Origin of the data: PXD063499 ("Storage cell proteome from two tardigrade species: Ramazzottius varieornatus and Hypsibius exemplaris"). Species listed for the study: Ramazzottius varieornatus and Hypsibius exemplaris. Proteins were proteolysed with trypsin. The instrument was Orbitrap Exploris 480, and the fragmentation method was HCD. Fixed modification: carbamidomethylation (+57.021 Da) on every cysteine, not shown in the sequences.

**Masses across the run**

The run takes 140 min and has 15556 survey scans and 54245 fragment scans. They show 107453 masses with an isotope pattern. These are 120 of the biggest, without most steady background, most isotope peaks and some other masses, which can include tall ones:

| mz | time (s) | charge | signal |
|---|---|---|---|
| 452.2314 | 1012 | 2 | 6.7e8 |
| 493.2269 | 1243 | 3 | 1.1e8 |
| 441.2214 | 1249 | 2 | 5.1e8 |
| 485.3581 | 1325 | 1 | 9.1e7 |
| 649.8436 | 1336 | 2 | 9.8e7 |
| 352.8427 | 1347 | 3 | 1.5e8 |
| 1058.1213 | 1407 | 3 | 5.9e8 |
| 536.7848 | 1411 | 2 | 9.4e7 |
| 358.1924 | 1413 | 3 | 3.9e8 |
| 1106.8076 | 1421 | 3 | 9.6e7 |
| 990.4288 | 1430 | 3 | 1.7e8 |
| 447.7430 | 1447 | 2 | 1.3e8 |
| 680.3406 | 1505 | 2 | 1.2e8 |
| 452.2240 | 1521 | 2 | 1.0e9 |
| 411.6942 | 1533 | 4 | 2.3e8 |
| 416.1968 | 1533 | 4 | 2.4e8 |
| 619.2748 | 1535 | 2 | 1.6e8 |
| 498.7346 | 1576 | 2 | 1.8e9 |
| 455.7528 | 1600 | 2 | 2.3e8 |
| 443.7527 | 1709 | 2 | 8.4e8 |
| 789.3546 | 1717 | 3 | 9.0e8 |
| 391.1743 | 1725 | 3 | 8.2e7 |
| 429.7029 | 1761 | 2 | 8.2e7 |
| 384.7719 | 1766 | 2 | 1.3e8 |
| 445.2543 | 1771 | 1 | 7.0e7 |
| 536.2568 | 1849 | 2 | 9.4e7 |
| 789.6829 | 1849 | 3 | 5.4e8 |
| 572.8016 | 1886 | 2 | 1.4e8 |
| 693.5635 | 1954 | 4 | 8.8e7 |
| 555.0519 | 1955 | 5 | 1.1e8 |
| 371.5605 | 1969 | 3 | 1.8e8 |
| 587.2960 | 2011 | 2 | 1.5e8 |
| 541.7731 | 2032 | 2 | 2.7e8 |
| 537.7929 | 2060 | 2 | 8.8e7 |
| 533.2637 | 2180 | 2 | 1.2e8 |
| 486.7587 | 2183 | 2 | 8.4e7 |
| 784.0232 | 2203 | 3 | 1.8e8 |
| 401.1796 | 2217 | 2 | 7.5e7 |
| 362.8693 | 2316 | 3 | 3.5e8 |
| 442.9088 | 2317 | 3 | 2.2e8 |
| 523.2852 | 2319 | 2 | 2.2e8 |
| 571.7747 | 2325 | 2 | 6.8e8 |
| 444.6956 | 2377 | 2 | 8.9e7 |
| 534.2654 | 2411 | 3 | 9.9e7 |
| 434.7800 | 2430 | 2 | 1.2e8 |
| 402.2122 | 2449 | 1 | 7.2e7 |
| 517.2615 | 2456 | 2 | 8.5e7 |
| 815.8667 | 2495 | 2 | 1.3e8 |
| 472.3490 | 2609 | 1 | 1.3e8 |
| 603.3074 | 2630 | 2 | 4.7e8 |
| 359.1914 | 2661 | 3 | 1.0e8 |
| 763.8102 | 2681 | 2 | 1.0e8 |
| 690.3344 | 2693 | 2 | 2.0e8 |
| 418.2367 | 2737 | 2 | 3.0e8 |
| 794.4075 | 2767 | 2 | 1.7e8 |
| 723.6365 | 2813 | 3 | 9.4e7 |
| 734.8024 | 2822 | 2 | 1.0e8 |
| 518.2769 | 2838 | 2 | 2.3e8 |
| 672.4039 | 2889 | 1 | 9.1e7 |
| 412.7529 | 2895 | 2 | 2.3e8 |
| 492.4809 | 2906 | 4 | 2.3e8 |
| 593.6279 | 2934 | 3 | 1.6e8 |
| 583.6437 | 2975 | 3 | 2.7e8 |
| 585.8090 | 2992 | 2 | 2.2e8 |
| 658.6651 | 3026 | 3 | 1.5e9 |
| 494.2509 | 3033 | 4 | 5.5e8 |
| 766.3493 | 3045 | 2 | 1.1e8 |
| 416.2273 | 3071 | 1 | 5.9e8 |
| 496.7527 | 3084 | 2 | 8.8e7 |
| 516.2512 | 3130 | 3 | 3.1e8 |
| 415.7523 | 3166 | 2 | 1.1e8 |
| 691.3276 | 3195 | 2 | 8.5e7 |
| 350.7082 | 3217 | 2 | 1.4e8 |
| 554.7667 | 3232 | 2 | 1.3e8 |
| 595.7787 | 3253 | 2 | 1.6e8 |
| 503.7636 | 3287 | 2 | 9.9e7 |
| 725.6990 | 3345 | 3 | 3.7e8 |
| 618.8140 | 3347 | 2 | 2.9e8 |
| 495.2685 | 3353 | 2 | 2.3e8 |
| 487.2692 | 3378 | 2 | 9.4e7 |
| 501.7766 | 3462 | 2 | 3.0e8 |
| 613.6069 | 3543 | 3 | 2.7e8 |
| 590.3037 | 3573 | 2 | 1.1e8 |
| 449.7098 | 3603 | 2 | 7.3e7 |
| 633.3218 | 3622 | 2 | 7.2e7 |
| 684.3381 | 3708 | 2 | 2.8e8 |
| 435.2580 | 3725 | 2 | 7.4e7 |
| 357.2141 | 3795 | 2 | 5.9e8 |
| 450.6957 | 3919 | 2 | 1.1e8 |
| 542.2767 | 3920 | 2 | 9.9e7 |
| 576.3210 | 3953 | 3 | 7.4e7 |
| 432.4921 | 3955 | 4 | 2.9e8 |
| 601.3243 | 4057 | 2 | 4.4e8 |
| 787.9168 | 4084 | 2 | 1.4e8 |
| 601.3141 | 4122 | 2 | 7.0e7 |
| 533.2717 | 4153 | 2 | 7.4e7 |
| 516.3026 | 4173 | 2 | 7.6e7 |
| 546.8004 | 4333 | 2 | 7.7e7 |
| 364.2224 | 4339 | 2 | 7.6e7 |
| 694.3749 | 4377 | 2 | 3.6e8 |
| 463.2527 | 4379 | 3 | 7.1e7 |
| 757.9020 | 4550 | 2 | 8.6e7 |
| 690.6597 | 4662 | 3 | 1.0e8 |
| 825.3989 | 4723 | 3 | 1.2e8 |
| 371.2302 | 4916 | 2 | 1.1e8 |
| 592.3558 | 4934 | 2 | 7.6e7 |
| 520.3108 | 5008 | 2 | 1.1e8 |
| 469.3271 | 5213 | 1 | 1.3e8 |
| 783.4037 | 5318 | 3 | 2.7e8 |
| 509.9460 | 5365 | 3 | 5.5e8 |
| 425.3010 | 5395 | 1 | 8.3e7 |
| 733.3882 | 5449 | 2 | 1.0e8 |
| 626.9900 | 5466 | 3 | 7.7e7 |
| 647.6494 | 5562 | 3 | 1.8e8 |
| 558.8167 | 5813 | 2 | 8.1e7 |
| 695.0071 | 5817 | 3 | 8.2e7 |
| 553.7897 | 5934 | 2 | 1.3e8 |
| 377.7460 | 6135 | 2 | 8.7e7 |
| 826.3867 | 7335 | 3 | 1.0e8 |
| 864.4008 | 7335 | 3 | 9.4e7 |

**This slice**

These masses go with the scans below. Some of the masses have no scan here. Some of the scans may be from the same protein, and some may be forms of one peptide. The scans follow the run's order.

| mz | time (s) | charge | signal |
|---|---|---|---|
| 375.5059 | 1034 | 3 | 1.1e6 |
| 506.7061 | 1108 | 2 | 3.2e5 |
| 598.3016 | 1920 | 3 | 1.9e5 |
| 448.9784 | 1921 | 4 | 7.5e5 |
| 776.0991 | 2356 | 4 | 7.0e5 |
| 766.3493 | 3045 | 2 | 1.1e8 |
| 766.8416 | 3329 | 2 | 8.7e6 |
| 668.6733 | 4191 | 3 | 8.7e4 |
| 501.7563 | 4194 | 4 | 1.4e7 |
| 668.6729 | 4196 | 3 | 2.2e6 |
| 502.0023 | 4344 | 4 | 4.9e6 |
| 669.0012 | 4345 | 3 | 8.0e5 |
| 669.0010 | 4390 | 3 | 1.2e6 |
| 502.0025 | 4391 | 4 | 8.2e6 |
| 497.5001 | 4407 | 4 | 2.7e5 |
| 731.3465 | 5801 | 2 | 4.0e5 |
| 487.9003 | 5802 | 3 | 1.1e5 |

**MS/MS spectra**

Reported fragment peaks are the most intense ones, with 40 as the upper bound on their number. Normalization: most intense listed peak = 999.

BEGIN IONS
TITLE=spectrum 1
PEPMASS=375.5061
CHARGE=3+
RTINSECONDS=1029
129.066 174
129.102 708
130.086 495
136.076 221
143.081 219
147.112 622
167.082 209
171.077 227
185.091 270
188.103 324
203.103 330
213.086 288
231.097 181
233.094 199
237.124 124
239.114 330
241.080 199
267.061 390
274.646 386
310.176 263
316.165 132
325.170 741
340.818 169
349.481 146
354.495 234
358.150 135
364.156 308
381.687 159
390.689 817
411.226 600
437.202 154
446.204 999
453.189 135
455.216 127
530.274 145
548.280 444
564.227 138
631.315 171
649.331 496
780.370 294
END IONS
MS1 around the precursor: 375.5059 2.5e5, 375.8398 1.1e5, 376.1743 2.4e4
Assigned peaks:
129.102: y_1-H2O
130.086: y_1-NH3
136.076: immonium Y
147.112: y_1
188.103: a_2
203.103: internal-TE-CO
213.086: internal-TE-H2O
231.097: internal-TE
233.094: internal-MT
239.114: internal-TH
274.646: y_4 2+
310.176: y_2
316.165: y_5-H2O 2+
325.170: y_5 2+
381.687: y_6-H2O 2+
390.689: y_6 2+
411.226: y_3
446.204: y_7-H2O 2+
455.216: y_7 2+
530.274: y_4-H2O
548.280: y_4
631.315: y_5-H2O
649.331: y_5
780.370: y_6
Peptide call: NTEMTHTYK, probability 0.99
Protein: SAHS6 (RvY_02421-1, A0A1D1UJP0)

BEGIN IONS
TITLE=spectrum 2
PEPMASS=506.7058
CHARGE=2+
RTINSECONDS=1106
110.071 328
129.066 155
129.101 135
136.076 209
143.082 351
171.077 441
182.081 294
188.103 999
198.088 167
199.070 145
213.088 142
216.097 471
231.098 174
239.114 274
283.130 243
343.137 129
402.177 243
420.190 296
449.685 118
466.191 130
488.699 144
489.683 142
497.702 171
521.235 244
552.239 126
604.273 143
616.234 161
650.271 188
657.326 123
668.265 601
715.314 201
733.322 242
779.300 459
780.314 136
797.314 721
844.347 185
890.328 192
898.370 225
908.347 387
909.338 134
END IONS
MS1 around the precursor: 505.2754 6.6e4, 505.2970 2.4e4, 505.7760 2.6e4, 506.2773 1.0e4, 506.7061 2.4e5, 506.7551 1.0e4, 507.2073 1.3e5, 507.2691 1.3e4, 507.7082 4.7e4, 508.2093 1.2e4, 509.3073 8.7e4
Assigned peaks:
110.071: immonium H
136.076: immonium Y
182.081: y_1
188.103: a_2
198.088: b_2-H2O
199.070: b_2-NH3
213.088: internal-TE-H2O
216.097: b_2
231.098: internal-TE
239.114: internal-TH
283.130: y_2
402.177: y_3-H2O
420.190: y_3
449.685: y_7 2+
497.702: precursor-H2O 2+
521.235: y_4
604.273: y_5-CH4SO
650.271: y_5-H2O
668.265: y_5
779.300: y_6-H2O
797.314: y_6
898.370: y_7
Peptide call: NTEM(ox)THTY, probability 0.99
Protein: SAHS6 (RvY_02421-1, A0A1D1UJP0)

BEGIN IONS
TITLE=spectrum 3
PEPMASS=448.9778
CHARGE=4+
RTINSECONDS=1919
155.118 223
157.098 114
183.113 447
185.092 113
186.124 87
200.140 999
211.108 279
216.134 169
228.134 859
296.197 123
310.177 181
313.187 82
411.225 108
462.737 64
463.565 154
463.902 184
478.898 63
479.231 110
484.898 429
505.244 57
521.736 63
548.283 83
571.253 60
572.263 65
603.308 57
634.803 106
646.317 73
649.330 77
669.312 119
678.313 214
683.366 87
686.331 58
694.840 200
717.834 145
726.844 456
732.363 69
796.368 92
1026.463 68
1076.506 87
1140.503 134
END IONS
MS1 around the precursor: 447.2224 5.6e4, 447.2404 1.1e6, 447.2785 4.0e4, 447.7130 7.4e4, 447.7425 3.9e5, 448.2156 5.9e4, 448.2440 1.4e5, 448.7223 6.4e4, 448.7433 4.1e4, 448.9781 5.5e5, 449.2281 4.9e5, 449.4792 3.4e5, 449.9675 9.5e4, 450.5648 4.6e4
Relative to scan 1, the neutral mass is about 668.39 Da heavier. Recurring here: that scan's y_2, y_3, y_4 and y_5.
Assigned peaks:
157.098: internal-PS-CO
185.092: internal-PS
200.140: a_2
211.108: b_2-NH3
216.134: internal-SK
228.134: b_2
310.177: y_2
313.187: internal-PSK
411.225: y_3
484.898: y_12 3+
548.283: y_4
634.803: y_10 2+
646.317: y_11-CH4SO 2+
649.330: y_5
669.312: y_11-H2O 2+
678.313: y_11 2+
694.840: y_12-CH4SO 2+
717.834: y_12-H2O 2+
726.844: y_12 2+
796.368: y_6
1026.463: y_8
1076.506: y_9-CH4SO
1140.503: y_9
Peptide call: LNIPSKNTEM(ox)THTYK, probability 0.99
Protein: SAHS6 (RvY_02421-1, A0A1D1UJP0)

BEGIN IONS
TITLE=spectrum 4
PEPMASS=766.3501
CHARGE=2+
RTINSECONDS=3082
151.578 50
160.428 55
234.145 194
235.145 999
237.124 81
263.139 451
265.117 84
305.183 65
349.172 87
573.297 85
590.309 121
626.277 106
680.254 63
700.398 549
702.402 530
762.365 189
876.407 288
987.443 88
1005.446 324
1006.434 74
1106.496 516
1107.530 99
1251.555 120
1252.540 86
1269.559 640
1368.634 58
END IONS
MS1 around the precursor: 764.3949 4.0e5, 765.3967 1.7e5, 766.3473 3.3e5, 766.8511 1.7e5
Assigned peaks:
234.145: y_2
235.145: a_2
237.124: internal-YT-CO
263.139: b_2
265.117: internal-YT
349.172: y_3
590.309: y_5
626.277: y_11-H2O 2+
762.365: y_7
876.407: y_8
987.443: y_9-H2O
1005.446: y_9
1106.496: y_10
1251.555: y_11-H2O
1252.540: y_11-NH3
1269.559: y_11
1368.634: y_12
Peptide call: YVYTENGDQLDSK, probability 0.99
Protein: SAHS6 (RvY_02421-1, A0A1D1UJP0)

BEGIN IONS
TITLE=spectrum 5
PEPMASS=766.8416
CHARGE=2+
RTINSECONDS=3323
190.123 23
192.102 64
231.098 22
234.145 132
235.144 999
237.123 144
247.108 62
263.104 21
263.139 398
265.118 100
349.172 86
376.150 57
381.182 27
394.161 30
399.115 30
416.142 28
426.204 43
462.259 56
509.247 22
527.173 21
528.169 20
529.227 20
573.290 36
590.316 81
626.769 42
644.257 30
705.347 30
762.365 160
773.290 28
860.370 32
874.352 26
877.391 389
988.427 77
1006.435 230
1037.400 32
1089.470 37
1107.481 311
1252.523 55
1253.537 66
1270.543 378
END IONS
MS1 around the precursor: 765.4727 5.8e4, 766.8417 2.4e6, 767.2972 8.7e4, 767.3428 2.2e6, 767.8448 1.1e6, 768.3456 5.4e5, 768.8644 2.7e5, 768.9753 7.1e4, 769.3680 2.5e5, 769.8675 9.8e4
Compared with scan 4, this peptide measures about 0.98 Da heavier. Shared peaks include that scan's b_2, y_2, y_3, y_5 and y_7. Moved by the same mass: that scan's y_8 to 877.391, y_9 to 1006.435, y_10 to 1107.481, y_11 to 1270.543.
Assigned peaks:
231.098: internal-TE
234.145: y_2
235.144: a_2
237.123: internal-YT-CO
247.108: internal-YT-H2O
263.139: b_2
265.118: internal-YT
349.172: y_3
376.150: internal-YTE-H2O
394.161: internal-YTE
416.142: internal-N(deam)GDQ
426.204: b_3
462.259: y_4
573.290: y_5-NH3
590.316: y_5
626.769: y_11-H2O 2+
705.347: y_6
762.365: y_7
860.370: y_8-NH3
877.391: y_8
988.427: y_9-H2O
1006.435: y_9
1089.470: y_10-H2O
1107.481: y_10
1270.543: y_11
Peptide call: YVYTEN(deam)GDQLDSK, probability 0.99
Protein: SAHS6 (RvY_02421-1, A0A1D1UJP0)

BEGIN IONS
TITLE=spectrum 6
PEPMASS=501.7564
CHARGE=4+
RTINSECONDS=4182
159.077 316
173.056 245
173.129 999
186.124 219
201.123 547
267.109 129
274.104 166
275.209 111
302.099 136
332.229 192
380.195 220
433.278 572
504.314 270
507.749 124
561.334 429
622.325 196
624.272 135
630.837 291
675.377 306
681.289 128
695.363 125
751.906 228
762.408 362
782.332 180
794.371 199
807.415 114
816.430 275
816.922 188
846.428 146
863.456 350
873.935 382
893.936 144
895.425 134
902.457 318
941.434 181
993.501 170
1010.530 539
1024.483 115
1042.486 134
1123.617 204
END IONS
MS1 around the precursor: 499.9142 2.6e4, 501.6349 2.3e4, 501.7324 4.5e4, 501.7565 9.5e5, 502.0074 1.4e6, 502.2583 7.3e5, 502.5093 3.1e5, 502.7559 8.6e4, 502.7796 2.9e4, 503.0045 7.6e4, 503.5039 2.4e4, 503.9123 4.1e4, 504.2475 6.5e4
Assigned peaks:
159.077: internal-TG
173.056: internal-GD
173.129: a_2
186.124: internal-GK
201.123: b_2
267.109: internal-EH
274.104: internal-TGD
275.209: y_2
302.099: internal-GDE
332.229: y_3
380.195: internal-LEH
433.278: y_4
504.314: y_5
561.334: y_6
622.325: y_12-NH3 2+
630.837: y_12 2+
675.377: y_7
695.363: y_13 2+
751.906: y_14 2+
762.408: y_8
807.415: y_15-H2O 2+
816.430: y_15 2+
846.428: y_9-NH3
863.456: y_9
873.935: y_16 2+
893.936: y_17-NH3 2+
902.457: y_17 2+
993.501: y_10-NH3
1010.530: y_10
1123.617: y_11
Peptide call: VTGDELEHIFTSNGATGKK, probability 0.99
Protein: SAHS6 (RvY_02421-1, A0A1D1UJP0)

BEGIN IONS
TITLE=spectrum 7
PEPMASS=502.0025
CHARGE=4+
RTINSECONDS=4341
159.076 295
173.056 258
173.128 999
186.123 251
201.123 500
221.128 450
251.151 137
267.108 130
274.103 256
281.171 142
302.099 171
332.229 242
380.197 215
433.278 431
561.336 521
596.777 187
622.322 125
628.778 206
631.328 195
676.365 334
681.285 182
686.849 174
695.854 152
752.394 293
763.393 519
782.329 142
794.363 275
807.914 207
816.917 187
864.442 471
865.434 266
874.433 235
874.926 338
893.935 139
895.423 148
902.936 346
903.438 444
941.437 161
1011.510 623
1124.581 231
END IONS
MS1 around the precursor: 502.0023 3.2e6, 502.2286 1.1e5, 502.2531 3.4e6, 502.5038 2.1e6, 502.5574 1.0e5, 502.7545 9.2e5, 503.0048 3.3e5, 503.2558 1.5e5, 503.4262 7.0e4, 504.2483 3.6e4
Relative to scan 6, this peptide measures about 0.98 Da heavier. Recurring here: scan 6's b_2, y_3, y_4 and y_6. Shifted by that mass: scan 6's y_7 to 676.365, y_8 to 763.393, y_9 to 864.442, y_10 to 1011.510, y_11 to 1124.581.
Assigned peaks:
159.076: internal-TG
173.056: internal-GD
173.128: a_2
186.123: internal-GK
201.123: b_2
251.151: internal-HI
267.108: internal-EH
274.103: internal-TGD
281.171: y_6 2+
302.099: internal-GDE
332.229: y_3
433.278: y_4
561.336: y_6
622.322: y_12-H2O 2+
631.328: y_12 2+
676.365: y_7
686.849: y_13-H2O 2+
695.854: y_13 2+
752.394: y_14 2+
763.393: y_8
807.914: y_15-H2O 2+
816.917: y_15 2+
864.442: y_9
865.434: y_16-H2O 2+
874.433: y_16 2+
893.935: y_17-H2O 2+
902.936: y_17 2+
903.438: y_17 2+ 13C
1011.510: y_10
1124.581: y_11
Peptide call: VTGDELEHIFTSN(deam)GATGKK, probability 0.99
Protein: SAHS6 (RvY_02421-1, A0A1D1UJP0)

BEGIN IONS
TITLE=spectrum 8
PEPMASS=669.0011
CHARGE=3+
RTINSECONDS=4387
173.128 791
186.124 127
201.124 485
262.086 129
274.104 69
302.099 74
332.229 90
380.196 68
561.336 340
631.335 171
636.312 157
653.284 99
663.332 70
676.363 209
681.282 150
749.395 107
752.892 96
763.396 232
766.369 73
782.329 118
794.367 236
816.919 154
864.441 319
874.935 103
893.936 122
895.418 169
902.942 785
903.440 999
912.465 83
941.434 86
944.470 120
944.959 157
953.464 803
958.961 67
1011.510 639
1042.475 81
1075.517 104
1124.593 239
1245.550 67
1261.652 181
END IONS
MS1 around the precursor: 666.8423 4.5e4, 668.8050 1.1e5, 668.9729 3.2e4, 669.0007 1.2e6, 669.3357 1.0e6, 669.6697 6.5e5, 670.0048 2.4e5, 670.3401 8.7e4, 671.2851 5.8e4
Same neutral mass as scan 7, in a different charge state. Shared peaks include scan 7's y_7, y_8, y_9, y_10, y_11, y_12 2+, y_15 2+ and y_17 2+.
Assigned peaks:
173.128: a_2
186.124: internal-GK
201.124: b_2
274.104: internal-TGD
302.099: internal-GDE
332.229: y_3
380.196: internal-LEH
561.336: y_6
631.335: y_12 2+
663.332: precursor-NH3 3+
676.363: y_7
763.396: y_8
816.919: y_15 2+
864.441: y_9
893.936: y_17-H2O 2+
902.942: y_17 2+
903.440: y_17 2+ 13C
944.959: y_18-NH3 2+
953.464: y_18 2+
1011.510: y_10
1124.593: y_11
1261.652: y_12
Peptide call: VTGDELEHIFTSN(deam)GATGKK, probability 0.99
Protein: SAHS6 (RvY_02421-1, A0A1D1UJP0)

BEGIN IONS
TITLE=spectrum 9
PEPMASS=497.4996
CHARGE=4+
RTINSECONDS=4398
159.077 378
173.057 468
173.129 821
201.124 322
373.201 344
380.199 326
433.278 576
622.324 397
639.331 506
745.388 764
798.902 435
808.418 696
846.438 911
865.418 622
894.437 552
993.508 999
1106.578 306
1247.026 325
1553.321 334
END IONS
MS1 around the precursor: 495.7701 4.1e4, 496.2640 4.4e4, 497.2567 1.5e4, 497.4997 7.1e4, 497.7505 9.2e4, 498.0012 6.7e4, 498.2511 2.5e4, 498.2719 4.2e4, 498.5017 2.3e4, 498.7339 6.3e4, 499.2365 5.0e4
Assigned peaks:
159.077: internal-TG
173.057: internal-GD
173.129: a_2
201.124: b_2
373.201: y_8 2+
433.278: y_4
622.324: y_12 2+
745.388: y_8
798.902: y_15-H2O 2+
846.438: y_9
865.418: y_16 2+
993.508: y_10
1106.578: y_11
Peptide call: VTGDELEHIFTSN(-nh3)GATGKK, probability 0.35; none of these, probability 0.65
Protein: SAHS6 (RvY_02421-1, A0A1D1UJP0), if the peptide is right

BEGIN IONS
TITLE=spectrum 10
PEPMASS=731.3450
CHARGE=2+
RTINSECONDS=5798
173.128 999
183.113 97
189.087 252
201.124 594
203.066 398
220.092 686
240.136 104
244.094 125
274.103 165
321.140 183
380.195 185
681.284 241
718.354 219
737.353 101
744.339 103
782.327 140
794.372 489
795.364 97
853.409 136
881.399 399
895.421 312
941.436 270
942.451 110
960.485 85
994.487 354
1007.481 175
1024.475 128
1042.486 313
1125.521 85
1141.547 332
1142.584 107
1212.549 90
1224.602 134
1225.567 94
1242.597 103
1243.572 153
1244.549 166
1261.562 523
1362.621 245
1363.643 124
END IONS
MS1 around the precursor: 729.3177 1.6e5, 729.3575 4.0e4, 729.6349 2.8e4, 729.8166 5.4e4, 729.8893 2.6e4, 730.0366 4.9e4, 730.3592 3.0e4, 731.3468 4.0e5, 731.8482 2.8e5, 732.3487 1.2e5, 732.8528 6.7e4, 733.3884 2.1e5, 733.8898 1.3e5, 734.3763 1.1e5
Against scan 6, this peptide measures about 542.32 Da lighter. Recurring here: that scan's b_2. Moved by the same mass: scan 6's y_8 to 220.092 (y_2 here), y_9 to 321.140 (y_3 here).
Assigned peaks:
173.128: a_2
183.113: b_2-H2O
189.087: internal-TS
201.124: b_2
203.066: y_2-NH3
220.092: y_2
240.136: b_3-H2O
274.103: internal-TGD
321.140: y_3
380.195: internal-LEH
718.354: y_6
744.339: b_7
853.409: a_8
881.399: b_8
942.451: y_8-H2O
960.485: y_8
994.487: b_9
1141.547: b_10
1224.602: b_11-H2O
1242.597: b_11
1243.572: y_11-H2O
1244.549: y_11-NH3
1261.562: y_11
1362.621: y_12
Peptide call: VTGDELEHIFTSN, probability 0.99
Protein: SAHS6 (RvY_02421-1, A0A1D1UJP0)

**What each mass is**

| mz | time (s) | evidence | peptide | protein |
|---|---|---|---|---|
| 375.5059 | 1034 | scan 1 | NTEMTHTYK | SAHS6 (A0A1D1UJP0) |
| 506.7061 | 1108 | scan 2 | NTEM(ox)THTY | SAHS6 (A0A1D1UJP0) |
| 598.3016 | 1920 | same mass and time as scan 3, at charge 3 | LNIPSKNTEM(ox)THTYK | SAHS6 (A0A1D1UJP0) |
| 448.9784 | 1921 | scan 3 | LNIPSKNTEM(ox)THTYK | SAHS6 (A0A1D1UJP0) |
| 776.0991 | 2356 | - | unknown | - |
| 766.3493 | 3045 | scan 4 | YVYTENGDQLDSK | SAHS6 (A0A1D1UJP0) |
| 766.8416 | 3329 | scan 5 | YVYTEN(deam)GDQLDSK | SAHS6 (A0A1D1UJP0) |
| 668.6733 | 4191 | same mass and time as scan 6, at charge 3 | VTGDELEHIFTSNGATGKK | SAHS6 (A0A1D1UJP0) |
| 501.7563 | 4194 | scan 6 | VTGDELEHIFTSNGATGKK | SAHS6 (A0A1D1UJP0) |
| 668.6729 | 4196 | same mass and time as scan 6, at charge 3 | VTGDELEHIFTSNGATGKK | SAHS6 (A0A1D1UJP0) |
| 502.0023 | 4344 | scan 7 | VTGDELEHIFTSN(deam)GATGKK | SAHS6 (A0A1D1UJP0) |
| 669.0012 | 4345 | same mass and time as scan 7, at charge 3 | VTGDELEHIFTSN(deam)GATGKK | SAHS6 (A0A1D1UJP0) |
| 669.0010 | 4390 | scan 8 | VTGDELEHIFTSN(deam)GATGKK | SAHS6 (A0A1D1UJP0) |
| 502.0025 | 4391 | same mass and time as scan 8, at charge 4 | VTGDELEHIFTSN(deam)GATGKK | SAHS6 (A0A1D1UJP0) |
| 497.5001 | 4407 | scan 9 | VTGDELEHIFTSN(-nh3)GATGKK (only a guess) | SAHS6 (A0A1D1UJP0), if the peptide is right |
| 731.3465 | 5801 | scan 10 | VTGDELEHIFTSN | SAHS6 (A0A1D1UJP0) |
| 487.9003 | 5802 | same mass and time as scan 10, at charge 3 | VTGDELEHIFTSN | SAHS6 (A0A1D1UJP0) |

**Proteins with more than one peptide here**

- Scans 1, 2, 3, 4, 5, 6, 7, 8 and 10: 6 peptides of SAHS6 (RvY_02421-1, A0A1D1UJP0). These scans cover residues 117-163 of its 172 residues. Scan 9 may belong here too.